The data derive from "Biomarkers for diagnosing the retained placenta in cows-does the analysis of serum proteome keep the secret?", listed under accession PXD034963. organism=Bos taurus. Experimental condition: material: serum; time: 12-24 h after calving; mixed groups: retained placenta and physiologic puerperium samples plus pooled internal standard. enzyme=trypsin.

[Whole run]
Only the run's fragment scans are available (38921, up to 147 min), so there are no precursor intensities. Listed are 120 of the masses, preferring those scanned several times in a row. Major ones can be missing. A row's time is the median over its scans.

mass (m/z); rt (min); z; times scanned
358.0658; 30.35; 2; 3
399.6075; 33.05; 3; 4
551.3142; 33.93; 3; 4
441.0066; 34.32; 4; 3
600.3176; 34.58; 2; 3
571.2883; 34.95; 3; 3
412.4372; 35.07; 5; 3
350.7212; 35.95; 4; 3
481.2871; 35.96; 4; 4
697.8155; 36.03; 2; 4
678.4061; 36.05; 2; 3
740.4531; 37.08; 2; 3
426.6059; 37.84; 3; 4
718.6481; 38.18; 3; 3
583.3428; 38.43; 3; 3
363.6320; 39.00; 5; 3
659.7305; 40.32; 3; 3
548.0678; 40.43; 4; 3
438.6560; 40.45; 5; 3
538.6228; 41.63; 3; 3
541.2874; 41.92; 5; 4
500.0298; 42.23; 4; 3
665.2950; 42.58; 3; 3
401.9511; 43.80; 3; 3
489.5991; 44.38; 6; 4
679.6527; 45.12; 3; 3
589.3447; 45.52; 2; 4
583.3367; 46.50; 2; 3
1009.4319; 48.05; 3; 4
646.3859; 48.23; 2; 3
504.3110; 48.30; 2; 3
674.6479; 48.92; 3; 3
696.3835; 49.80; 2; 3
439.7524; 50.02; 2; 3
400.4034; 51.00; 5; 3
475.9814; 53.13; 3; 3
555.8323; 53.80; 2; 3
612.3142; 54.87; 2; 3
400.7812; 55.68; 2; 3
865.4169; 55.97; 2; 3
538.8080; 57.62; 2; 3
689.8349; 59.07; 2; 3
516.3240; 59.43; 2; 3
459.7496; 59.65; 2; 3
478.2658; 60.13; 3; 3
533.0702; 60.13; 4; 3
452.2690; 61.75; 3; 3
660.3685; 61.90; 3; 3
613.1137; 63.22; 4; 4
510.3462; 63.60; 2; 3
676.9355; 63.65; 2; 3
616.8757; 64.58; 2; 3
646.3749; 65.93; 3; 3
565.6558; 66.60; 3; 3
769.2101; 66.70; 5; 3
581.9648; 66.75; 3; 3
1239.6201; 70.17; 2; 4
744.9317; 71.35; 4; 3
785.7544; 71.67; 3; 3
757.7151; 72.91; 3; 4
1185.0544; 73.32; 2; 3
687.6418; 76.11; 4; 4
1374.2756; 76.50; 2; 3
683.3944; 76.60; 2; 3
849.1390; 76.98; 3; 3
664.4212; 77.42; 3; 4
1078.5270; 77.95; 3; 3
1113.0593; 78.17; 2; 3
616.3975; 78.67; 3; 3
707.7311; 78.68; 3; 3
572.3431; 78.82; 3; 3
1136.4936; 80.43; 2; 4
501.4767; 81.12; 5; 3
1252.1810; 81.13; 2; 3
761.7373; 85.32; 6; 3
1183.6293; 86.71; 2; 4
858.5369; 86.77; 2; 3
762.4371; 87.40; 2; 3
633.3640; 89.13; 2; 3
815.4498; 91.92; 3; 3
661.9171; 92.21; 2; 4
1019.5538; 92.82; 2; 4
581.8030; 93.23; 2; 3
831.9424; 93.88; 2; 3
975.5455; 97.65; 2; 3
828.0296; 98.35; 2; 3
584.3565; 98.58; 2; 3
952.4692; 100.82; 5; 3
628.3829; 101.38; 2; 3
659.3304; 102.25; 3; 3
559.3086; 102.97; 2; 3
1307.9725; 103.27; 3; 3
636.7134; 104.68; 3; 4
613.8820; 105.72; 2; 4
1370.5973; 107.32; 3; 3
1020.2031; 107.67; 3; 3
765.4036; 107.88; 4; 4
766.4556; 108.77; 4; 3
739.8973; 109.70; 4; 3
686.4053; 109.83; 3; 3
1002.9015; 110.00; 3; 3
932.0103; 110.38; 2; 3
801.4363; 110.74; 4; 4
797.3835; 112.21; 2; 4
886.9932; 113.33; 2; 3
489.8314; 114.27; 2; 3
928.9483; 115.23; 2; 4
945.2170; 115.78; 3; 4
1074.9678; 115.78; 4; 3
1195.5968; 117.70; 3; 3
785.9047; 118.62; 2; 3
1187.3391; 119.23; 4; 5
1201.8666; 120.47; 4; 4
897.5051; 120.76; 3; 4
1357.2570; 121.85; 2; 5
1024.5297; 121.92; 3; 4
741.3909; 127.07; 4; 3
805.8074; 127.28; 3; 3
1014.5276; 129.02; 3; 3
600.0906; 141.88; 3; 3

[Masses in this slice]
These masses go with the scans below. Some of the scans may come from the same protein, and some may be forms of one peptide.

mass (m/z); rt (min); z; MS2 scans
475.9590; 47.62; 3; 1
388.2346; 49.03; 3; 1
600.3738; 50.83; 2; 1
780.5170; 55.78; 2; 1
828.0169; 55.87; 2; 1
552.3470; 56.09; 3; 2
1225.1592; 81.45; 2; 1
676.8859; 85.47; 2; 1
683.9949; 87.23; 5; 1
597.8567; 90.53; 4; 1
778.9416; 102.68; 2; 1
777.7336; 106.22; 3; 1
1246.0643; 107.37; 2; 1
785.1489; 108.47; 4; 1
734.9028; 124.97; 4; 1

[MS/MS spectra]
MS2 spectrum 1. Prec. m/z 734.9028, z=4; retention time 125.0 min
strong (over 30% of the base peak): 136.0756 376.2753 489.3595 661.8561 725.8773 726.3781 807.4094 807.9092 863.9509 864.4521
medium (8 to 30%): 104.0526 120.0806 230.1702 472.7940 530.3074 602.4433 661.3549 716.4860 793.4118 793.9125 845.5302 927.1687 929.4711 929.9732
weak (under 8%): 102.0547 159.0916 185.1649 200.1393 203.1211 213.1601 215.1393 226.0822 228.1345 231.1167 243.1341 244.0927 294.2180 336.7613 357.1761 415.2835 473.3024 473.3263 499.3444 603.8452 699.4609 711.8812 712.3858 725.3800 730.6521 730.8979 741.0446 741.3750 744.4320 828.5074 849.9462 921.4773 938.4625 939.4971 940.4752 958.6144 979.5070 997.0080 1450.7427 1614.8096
Fragment matches: none
ID: no confident match

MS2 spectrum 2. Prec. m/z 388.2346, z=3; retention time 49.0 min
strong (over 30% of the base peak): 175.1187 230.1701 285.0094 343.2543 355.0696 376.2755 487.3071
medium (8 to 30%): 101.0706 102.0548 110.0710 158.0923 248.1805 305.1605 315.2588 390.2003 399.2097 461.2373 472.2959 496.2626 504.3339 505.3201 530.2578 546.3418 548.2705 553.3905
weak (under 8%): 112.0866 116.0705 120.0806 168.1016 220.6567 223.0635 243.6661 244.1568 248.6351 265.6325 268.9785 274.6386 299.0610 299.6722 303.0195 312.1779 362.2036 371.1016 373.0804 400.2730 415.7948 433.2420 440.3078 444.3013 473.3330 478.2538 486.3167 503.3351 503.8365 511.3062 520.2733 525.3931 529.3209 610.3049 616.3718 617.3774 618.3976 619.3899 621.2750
Fragment matches: 175.1187 [y1] | 312.1779 [y2] | 399.2097 [y3] | 496.2626 [y4] | 248.6351 [y4 2+] | 610.3049 [y5] | 343.2543 [b1] | 440.3078 [b2] | 553.3905 [b3] | 158.0923 [y1-NH3] | 478.2538 [y4-H2O] | 315.2588 [a1] | 525.3931 [a3] | 110.0710 [imm(H)] | 112.0866 [imm(R-NH3)] | 230.1701 [cleaved tag]
ID: [TMT6plex]-IPINPSHR
Estimated confidence: very high, 99%
Alternative assignments: none

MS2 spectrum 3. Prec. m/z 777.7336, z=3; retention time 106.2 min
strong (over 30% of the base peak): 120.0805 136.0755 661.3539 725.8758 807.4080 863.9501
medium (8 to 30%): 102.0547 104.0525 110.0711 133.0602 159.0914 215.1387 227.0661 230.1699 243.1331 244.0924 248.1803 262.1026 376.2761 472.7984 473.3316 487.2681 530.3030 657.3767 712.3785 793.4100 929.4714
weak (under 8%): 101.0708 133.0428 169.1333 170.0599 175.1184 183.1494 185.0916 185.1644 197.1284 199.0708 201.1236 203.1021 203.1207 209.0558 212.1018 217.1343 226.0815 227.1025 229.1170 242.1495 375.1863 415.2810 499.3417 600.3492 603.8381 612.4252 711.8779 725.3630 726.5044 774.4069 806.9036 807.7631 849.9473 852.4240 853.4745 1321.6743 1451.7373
Fragment matches: 133.0602 [y1] | 262.1026 [y2] | 375.1863 [y3] | 415.2810 [b3 2+] | 472.7984 [b4 2+] | 530.3030 [b5 2+] | 603.8381 [b6 2+] | 661.3539 [b7 2+] | 725.8758 [b8 2+] | 807.4080 [b9 2+] | 863.9501 [b10 2+] | 929.4714 [b11 2+] | 244.0924 [y2-H2O] | 215.1387 [internal-LE-CO] | 243.1331 [internal-LE] | 102.0547 [imm(E)] | 104.0525 [imm(M)] | 120.0805 [imm(F)] | 136.0755 [imm(Y)] | 230.1699 [cleaved tag]
ID: [TMT6plex]-K[TMT6plex]LEDDFDEYIMVIEN
Estimated confidence: very high, 99%
Alternative assignments: none

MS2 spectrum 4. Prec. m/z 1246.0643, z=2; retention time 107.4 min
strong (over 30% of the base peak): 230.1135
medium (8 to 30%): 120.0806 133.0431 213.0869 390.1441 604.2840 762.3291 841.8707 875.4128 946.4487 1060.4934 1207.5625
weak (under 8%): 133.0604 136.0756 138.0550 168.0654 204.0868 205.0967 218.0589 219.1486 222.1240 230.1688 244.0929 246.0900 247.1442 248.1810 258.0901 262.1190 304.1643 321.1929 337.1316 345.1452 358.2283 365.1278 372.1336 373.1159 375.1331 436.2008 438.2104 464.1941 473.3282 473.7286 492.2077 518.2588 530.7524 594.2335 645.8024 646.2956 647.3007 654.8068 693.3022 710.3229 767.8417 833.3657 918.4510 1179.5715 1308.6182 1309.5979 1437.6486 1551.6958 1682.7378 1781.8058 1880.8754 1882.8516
Fragment matches: 133.0604 [y1] | 230.1135 [y2] | 390.1441 [y3] | 594.2335 [y5] | 693.3022 [y6] | 358.2283 [b1] | 518.2588 [b2] | 647.3007 [b3] | 762.3291 [b4] | 875.4128 [b5] | 946.4487 [b6] | 1060.4934 [b7] | 1207.5625 [b8] | 1308.6182 [b9] | 1437.6486 [b10] | 1551.6958 [b11] | 213.0869 [y2-NH3] | 372.1336 [y3-H2O] | 373.1159 [y3-NH3] | 918.4510 [a6] | 1179.5715 [a8] | 205.0967 [internal-FG] | 218.0589 [internal-GC[Carbamidomethyl]] | 219.1486 [internal-VF-CO] | 244.0929 [internal-EN] | 247.1442 [internal-VF] | 258.0901 [internal-C[Carbamidomethyl]P] | 262.1190 [internal-NF] | 304.1643 [internal-VFG] | 365.1278 [internal-FGC[Carbamidomethyl]] | 464.1941 [internal-VFGC[Carbamidomethyl]] | 492.2077 [internal-NFTE] | 120.0806 [imm(F)] | 133.0431 [imm(C(cam))] | 230.1688 [cleaved tag]
ID: [TMT6plex]-QC[Carbamidomethyl]EDLANFTENM[Oxidation]VVFGC[Carbamidomethyl]PN isolated at M+1
Estimated confidence: high, 90%
Alternative assignments: none

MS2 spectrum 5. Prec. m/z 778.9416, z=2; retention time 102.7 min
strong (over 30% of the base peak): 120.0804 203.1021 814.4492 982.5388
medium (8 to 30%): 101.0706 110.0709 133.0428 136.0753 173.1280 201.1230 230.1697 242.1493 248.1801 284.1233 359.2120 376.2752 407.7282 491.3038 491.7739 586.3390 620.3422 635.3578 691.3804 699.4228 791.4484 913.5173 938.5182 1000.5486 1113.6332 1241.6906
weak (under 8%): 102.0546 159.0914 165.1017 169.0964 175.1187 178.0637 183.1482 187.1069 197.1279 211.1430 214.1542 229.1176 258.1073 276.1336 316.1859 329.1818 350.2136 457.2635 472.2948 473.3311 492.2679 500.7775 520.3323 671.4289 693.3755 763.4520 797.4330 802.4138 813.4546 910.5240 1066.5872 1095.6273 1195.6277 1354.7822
Fragment matches: 203.1021 [y2] | 316.1859 [y3] | 359.2120 [b1] | 472.2948 [b2] | 586.3390 [b3] | 699.4228 [b4] | 814.4492 [b5] | 913.5173 [b6] | 1000.5486 [b7] | 1113.6332 [b8] | 1241.6906 [b9] | 1354.7822 [b10] | 982.5388 [b7-H2O] | 1095.6273 [b8-H2O] | 671.4289 [a4] | 169.0964 [internal-VS-H2O] | 173.1280 [internal-SI-CO] | 183.1482 [internal-LP-CO] | 187.1069 [internal-VS] | 201.1230 [internal-SI] | 211.1430 [internal-LP] | 214.1542 [internal-IQ-CO] | 229.1176 [internal-LD] | 242.1493 [internal-IQ] | 329.1818 [internal-SIQ] | 101.0706 [imm(Q)] | 102.0546 [imm(E)] | 230.1697 [cleaved tag]
ID: [TMT6plex]-ELNLDVSIQLPS
Estimated confidence: very high, 99%
Alternative assignments: none

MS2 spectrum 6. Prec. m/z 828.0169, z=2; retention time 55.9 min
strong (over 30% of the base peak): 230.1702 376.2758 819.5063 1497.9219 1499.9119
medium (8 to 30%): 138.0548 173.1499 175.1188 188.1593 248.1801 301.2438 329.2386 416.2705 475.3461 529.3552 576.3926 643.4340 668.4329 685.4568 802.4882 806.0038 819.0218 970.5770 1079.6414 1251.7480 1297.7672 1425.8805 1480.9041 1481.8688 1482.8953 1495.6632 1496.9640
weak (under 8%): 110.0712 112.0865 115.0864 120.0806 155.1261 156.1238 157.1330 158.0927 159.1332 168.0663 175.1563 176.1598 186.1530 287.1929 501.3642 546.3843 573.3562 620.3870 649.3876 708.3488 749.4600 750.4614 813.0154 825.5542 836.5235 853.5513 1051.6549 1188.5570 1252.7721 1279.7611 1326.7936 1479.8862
Fragment matches: 376.2758 [y1] | 475.3461 [y2] | 576.3926 [y3] | 802.4882 [y5] | 970.5770 [y7] | 620.3870 [y9 2+] | 1326.7936 [y10] | 329.2386 [b1] | 416.2705 [b2] | 529.3552 [b3] | 685.4568 [b4] | 853.5513 [b6] | 1079.6414 [b8] | 1279.7611 [b10] | 668.4329 [b4-NH3] | 836.5235 [b6-NH3] | 301.2438 [a1] | 501.3642 [a3] | 825.5542 [a6] | 819.5063 [p-NH3 2+] | 112.0865 [imm(R-NH3)] | 230.1702 [cleaved tag]
ID: [TMT6plex]-VSIRPAPETVK[TMT6plex]
Estimated confidence: very high, 99%
Alternative assignments: none

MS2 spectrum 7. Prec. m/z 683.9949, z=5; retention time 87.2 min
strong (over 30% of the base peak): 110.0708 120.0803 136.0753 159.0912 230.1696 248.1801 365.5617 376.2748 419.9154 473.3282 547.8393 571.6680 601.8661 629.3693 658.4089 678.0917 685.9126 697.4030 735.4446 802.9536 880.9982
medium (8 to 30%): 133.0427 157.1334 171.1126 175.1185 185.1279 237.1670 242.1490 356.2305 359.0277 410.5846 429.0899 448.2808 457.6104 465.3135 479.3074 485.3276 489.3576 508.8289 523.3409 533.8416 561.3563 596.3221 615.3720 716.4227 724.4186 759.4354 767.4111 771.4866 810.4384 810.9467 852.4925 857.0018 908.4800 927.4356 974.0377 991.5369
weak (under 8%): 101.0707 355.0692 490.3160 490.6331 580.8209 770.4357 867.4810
Fragment matches: 376.2748 [y1] | 473.3282 [y2] | 237.1670 [y2 2+] | 508.8289 [y5 2+] | 601.8661 [y6 2+] | 658.4089 [y7 2+] | 759.4354 [y9 2+] | 802.9536 [y10 2+] | 852.4925 [y11 2+] | 880.9982 [y12 2+] | 974.0377 [y13 2+] | 479.3074 [b5 2+] | 547.8393 [b6 2+] | 365.5617 [b6 3+] | 629.3693 [b7 2+] | 419.9154 [b7 3+] | 685.9126 [b8 2+] | 457.6104 [b8 3+] | 735.4446 [b9 2+] | 490.6331 [b9 3+] | 857.0018 [b11 2+] | 571.6680 [b11 3+] | 110.0708 [imm(H)] | 136.0753 [imm(Y)] | 159.0912 [imm(W)] | 230.1696 [cleaved tag]
ID: [TMT6plex]-LK[TMT6plex]EGAHYLVWGVSSDLWGEK[TMT6plex]PK[TMT6plex]
Estimated confidence: very high, 99%
Alternative assignments: none

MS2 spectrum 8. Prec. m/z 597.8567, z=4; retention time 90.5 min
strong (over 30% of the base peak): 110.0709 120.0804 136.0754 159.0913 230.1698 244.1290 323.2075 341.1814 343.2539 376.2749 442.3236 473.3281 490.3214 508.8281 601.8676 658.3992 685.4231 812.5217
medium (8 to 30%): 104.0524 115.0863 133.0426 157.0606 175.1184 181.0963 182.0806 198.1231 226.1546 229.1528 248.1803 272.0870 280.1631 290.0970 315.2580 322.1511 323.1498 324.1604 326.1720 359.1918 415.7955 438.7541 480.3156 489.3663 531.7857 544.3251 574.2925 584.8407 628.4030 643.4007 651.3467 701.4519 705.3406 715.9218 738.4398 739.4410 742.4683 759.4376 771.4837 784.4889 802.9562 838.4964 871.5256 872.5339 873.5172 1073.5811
Against scan 7, the neutral mass is about 1027.54 Da lighter. Shared peaks include scan 7's y1, y2, y5 2+, y6 2+, y9 2+ and y10 2+.
Fragment matches: 376.2749 [y1] | 473.3281 [y2] | 415.7955 [y3 2+] | 480.3156 [y4 2+] | 508.8281 [y5 2+] | 601.8676 [y6 2+] | 715.9218 [y8 2+] | 759.4376 [y9 2+] | 802.9562 [y10 2+] | 343.2539 [b1] | 442.3236 [b2] | 628.4030 [b3] | 685.4231 [b4] | 784.4889 [b5] | 871.5256 [b6] | 1073.5811 [b8] | 315.2580 [a1] | 244.1290 [internal-GVS] | 272.0870 [internal-SSD-H2O] | 290.0970 [internal-SSD] | 544.3251 [internal-GEK[TMT6plex]] | 159.0913 [imm(W)] | 230.1698 [cleaved tag]
ID: [TMT6plex]-LVWGVSSDLWGEK[TMT6plex]PK[TMT6plex]
Estimated confidence: high, 90%
Alternative assignments: none

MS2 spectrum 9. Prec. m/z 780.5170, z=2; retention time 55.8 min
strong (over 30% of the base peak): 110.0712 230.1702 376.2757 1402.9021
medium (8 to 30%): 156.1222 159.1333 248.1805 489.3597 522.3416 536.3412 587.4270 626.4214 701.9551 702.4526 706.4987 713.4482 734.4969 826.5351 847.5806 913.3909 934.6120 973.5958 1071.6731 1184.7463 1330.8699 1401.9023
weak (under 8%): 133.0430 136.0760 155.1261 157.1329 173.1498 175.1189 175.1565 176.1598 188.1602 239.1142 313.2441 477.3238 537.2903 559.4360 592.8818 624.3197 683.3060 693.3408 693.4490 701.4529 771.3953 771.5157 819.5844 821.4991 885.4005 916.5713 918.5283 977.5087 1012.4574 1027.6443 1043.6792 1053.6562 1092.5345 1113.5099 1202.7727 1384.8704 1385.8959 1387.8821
Fragment matches: 376.2757 [y1] | 489.3597 [y2] | 626.4214 [y3] | 713.4482 [y4] | 826.5351 [y5] | 973.5958 [y6] | 587.4270 [b1] | 734.4969 [b2] | 847.5806 [b3] | 934.6120 [b4] | 1071.6731 [b5] | 536.3412 [b5 2+] | 1184.7463 [b6] | 592.8818 [b6 2+] | 1053.6562 [b5-H2O] | 559.4360 [a1] | 706.4987 [a2] | 819.5844 [a3] | 1043.6792 [a5] | 771.5157 [p-H2O 2+] | 110.0712 [imm(H)] | 230.1702 [cleaved tag]
ID: [TMT6plex]-K[TMT6plex]FISHIK[TMT6plex]
Estimated confidence: very high, 99%
Alternative assignments: none

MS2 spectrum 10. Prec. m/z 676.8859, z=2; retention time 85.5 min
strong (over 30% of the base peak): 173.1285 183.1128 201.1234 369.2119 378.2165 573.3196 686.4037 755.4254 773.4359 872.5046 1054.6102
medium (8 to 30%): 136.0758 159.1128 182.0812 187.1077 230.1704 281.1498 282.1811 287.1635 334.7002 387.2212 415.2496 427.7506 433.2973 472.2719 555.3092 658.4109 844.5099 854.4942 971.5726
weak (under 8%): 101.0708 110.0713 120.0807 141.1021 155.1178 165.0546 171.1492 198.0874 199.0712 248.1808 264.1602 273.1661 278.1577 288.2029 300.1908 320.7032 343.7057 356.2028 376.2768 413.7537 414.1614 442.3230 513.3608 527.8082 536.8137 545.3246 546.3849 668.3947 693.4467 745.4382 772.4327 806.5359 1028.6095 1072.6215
Fragment matches: 182.0812 [y1] | 281.1498 [y2] | 415.2496 [b2] | 472.2719 [b3] | 573.3196 [b4] | 686.4037 [b5] | 773.4359 [b6] | 872.5046 [b7] | 971.5726 [b8] | 1072.6215 [b9] | 555.3092 [b4-H2O] | 668.3947 [b5-H2O] | 755.4254 [b6-H2O] | 854.4942 [b7-H2O] | 1054.6102 [b9-H2O] | 545.3246 [a4] | 658.4109 [a5] | 745.4382 [a6] | 844.5099 [a7] | 159.1128 [internal-SV-CO] | 173.1285 [internal-LS-CO] | 183.1128 [internal-LS-H2O] | 187.1077 [internal-SV] | 201.1234 [internal-LS] | 282.1811 [internal-LSV-H2O] | 300.1908 [internal-LSV] | 387.2212 [internal-SVVT] | 101.0708 [imm(Q)] | 136.0758 [imm(Y)] | 230.1704 [cleaved tag]
ID: [TMT6plex]-GQGTLSVVTVY
Estimated confidence: very high, 99%
Alternative assignments: none

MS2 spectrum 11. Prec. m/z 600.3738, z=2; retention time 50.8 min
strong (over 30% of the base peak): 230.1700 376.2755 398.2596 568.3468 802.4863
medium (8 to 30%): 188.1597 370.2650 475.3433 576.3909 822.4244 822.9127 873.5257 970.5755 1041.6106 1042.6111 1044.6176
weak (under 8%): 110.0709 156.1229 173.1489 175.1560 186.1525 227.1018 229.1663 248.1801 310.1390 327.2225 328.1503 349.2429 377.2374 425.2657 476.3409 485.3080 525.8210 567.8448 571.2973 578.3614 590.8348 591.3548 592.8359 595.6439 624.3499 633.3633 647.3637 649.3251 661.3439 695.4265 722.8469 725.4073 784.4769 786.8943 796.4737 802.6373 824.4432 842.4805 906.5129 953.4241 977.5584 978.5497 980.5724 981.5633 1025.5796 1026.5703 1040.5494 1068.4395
Against scan 6, the neutral mass is about 455.29 Da lighter. Recurring here: scan 6's y1, y2, y3 and y5. Shifted by that mass: scan 6's b6 to 398.2596 (b2 here), b8 to 624.3499 (b4 here).
Fragment matches: 376.2755 [y1] | 475.3433 [y2] | 576.3909 [y3] | 802.4863 [y5] | 873.5257 [y6] | 327.2225 [b1] | 398.2596 [b2] | 624.3499 [b4] | 725.4073 [b5] | 784.4769 [y5-H2O] | 370.2650 [a2] | 310.1390 [internal-PET-H2O] | 328.1503 [internal-PET] | 230.1700 [cleaved tag]
ID: [TMT6plex]-PAPETVK[TMT6plex]
Estimated confidence: high, 95%
Alternative assignments: none

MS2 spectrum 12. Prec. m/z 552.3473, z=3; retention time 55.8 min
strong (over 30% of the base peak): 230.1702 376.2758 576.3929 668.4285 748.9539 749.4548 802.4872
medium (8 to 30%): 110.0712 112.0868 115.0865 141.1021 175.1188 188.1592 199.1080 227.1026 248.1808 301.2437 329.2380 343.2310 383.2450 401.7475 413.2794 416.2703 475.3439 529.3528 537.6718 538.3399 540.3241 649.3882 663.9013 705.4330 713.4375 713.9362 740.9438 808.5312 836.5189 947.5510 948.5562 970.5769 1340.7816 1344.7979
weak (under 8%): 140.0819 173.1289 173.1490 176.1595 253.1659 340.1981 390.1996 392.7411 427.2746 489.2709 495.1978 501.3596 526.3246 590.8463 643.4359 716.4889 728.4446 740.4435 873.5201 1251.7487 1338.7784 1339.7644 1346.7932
Same neutral mass as scan 6, in a different charge state and at about the same time. Recurring here: that scan's b1, b2, b3, y1, y2, y3, y5 and y7.
Fragment matches: 376.2758 [y1] | 475.3439 [y2] | 576.3929 [y3] | 705.4330 [y4] | 802.4872 [y5] | 401.7475 [y5 2+] | 873.5201 [y6] | 970.5769 [y7] | 663.9013 [y10 2+] | 329.2380 [b1] | 416.2703 [b2] | 529.3528 [b3] | 343.2310 [b4 2+] | 427.2746 [b6 2+] | 540.3241 [b8 2+] | 590.8463 [b9 2+] | 392.7411 [y5-H2O 2+] | 668.4285 [b4-NH3] | 383.2450 [b5-NH3 2+] | 836.5189 [b6-NH3] | 301.2437 [a1] | 501.3596 [a3] | 199.1080 [internal-PE-CO] | 227.1026 [internal-PE] | 112.0868 [imm(R-NH3)] | 230.1702 [cleaved tag]
ID: [TMT6plex]-VSIRPAPETVK[TMT6plex]
Estimated confidence: very high, 99%
Alternative assignments: none

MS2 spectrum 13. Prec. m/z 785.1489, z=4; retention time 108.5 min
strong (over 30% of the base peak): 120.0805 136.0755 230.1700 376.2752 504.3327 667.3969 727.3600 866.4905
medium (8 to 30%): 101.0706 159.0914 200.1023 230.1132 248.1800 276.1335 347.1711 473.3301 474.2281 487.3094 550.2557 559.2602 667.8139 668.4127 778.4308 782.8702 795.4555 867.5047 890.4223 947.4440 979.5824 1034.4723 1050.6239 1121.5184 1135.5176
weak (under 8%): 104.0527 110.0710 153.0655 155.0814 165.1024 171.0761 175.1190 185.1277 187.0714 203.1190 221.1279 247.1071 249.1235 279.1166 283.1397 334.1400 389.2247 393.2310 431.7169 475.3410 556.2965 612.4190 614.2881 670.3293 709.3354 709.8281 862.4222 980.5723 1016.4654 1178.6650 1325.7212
Fragment matches: 376.2752 [y1] | 504.3327 [y2] | 667.3969 [y3] | 795.4555 [y4] | 866.4905 [y5] | 979.5824 [y6] | 1050.6239 [y7] | 1178.6650 [y8] | 1325.7212 [y9] | 778.4308 [y11 2+] | 393.2310 [b1] | 556.2965 [b2] | 670.3293 [b4] | 727.3600 [b5] | 890.4223 [b6] | 947.4440 [b7] | 1034.4723 [b8] | 1135.5176 [b9] | 487.3094 [y2-NH3] | 1016.4654 [b8-H2O] | 862.4222 [a6] | 185.1277 [internal-AL] | 200.1023 [internal-QA] | 221.1279 [internal-TF-CO] | 230.1132 [internal-TQ] | 249.1235 [internal-TF] | 276.1335 [internal-FQ] | 279.1166 [internal-FM] | 347.1711 [internal-FQA] | 101.0706 [imm(Q)] | 104.0527 [imm(M)] | 120.0805 [imm(F)] | 136.0755 [imm(Y)] | 230.1700 [cleaved tag]
ID: [TMT6plex]-YYGGGYGSTQATFMVFQALAQYQK[TMT6plex]
Estimated confidence: very high, 99%
Alternative assignments: none

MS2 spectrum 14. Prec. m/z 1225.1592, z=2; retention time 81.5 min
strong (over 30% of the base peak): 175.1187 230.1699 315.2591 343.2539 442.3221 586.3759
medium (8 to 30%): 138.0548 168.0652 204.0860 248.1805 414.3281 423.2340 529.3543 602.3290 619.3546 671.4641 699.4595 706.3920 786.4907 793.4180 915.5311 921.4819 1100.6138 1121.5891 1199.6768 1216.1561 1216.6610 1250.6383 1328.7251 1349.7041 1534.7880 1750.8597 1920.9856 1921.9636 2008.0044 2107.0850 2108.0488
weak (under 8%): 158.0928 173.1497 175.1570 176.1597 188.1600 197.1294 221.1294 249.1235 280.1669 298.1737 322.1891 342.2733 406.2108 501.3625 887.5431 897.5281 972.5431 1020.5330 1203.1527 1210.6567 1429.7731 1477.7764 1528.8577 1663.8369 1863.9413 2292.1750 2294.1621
Fragment matches: 175.1187 [y1] | 322.1891 [y2] | 423.2340 [y3] | 619.3546 [y5] | 706.3920 [y6] | 793.4180 [y7] | 921.4819 [y8] | 1121.5891 [y10] | 1250.6383 [y11] | 1349.7041 [y12] | 1477.7764 [y13] | 1534.7880 [y14] | 1663.8369 [y15] | 1750.8597 [y16] | 1863.9413 [y17] | 1920.9856 [y18] | 2008.0044 [y19] | 2107.0850 [y20] | 343.2539 [b1] | 442.3221 [b2] | 529.3543 [b3] | 586.3759 [b4] | 699.4595 [b5] | 786.4907 [b6] | 915.5311 [b7] | 972.5431 [b8] | 1100.6138 [b9] | 1199.6768 [b10] | 1328.7251 [b11] | 1429.7731 [b12] | 1528.8577 [b13] | 158.0928 [y1-NH3] | 406.2108 [y3-NH3] | 602.3290 [y5-NH3] | 897.5281 [b7-H2O] | 315.2591 [a1] | 414.3281 [a2] | 501.3625 [a3] | 671.4641 [a5] | 887.5431 [a7] | 1216.1561 [p-H2O 2+] | 1216.6610 [p-NH3 2+] | 197.1294 [internal-PV] | 221.1294 [internal-TF-CO] | 249.1235 [internal-TF] | 280.1669 [internal-PVT-H2O] | 298.1737 [internal-PVT] | 230.1699 [cleaved tag]
ID: [TMT6plex]-IVSGISEGQVETVQSSPVTFR
Estimated confidence: moderate, 75%
Alternative assignments: none

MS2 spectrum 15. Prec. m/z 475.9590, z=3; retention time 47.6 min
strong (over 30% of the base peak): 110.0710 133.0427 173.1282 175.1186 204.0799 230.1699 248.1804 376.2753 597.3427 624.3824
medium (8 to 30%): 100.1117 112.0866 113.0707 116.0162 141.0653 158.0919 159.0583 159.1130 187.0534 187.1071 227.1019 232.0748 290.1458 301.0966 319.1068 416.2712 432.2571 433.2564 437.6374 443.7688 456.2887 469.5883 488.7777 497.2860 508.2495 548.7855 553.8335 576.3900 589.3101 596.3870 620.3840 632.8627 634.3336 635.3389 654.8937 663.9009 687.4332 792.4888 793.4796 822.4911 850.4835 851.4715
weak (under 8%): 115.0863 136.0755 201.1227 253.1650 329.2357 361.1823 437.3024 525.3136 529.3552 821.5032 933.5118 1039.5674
Compared with scan 6, the neutral mass is about 229.16 Da lighter. Recurring here: scan 6's y1, y3 and y9 2+. Moved by the same mass: scan 6's b2 to 187.1071, b4 to 456.2887, b6 to 624.3824, b8 to 850.4835.
Fragment matches: 376.2753 [y1] | 576.3900 [y3] | 620.3840 [y9 2+] | 663.9009 [y10 2+] | 187.1071 [b2] | 456.2887 [b4] | 624.3824 [b6] | 850.4835 [b8] | 654.8937 [y10-H2O 2+] | 933.5118 [b9-H2O] | 159.1130 [a2] | 596.3870 [a6] | 112.0866 [imm(R-NH3)] | 230.1699 [cleaved tag]
ID: VSIRPAPETVK[TMT6plex]
Estimated confidence: very high, 99%
Alternative assignments: none

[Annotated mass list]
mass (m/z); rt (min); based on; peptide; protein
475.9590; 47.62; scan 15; VSIRPAPETVK[TMT6plex]; C3
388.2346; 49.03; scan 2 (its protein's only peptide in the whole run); [TMT6plex]-IPINPSHR; EFEMP1 (rests on one peptide)
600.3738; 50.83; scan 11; [TMT6plex]-PAPETVK[TMT6plex]; C3
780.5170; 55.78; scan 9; [TMT6plex]-K[TMT6plex]FISHIK[TMT6plex]; C3
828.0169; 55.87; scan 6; [TMT6plex]-VSIRPAPETVK[TMT6plex]; C3
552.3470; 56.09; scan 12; [TMT6plex]-VSIRPAPETVK[TMT6plex]; C3
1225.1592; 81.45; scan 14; [TMT6plex]-IVSGISEGQVETVQSSPVTFR (uncertain); -
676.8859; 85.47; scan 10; [TMT6plex]-GQGTLSVVTVY; C3
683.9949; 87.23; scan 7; [TMT6plex]-LK[TMT6plex]EGAHYLVWGVSSDLWGEK[TMT6plex]PK[TMT6plex]; C3
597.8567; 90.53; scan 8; [TMT6plex]-LVWGVSSDLWGEK[TMT6plex]PK[TMT6plex]; C3
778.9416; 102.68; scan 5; [TMT6plex]-ELNLDVSIQLPS; C3
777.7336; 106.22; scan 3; [TMT6plex]-K[TMT6plex]LEDDFDEYIMVIEN; C3
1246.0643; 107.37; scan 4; [TMT6plex]-QC[Carbamidomethyl]EDLANFTENM[Oxidation]VVFGC[Carbamidomethyl]PN isolated at M+1; C3
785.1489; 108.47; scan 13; [TMT6plex]-YYGGGYGSTQATFMVFQALAQYQK[TMT6plex]; C3
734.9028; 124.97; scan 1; unlabelled; -

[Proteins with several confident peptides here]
- Scans 3, 4, 5, 6, 7, 8, 9, 10, 11, 12, 13 and 15: 10 peptides of Complement C3 (C3, Q2UVX4). These scans cover residues 1260-1283, 1290-1301, 1337-1347, 1364-1374, 1551-1565, 1581-1587, 1594-1615 and 1643-1661 of its 1661 residues.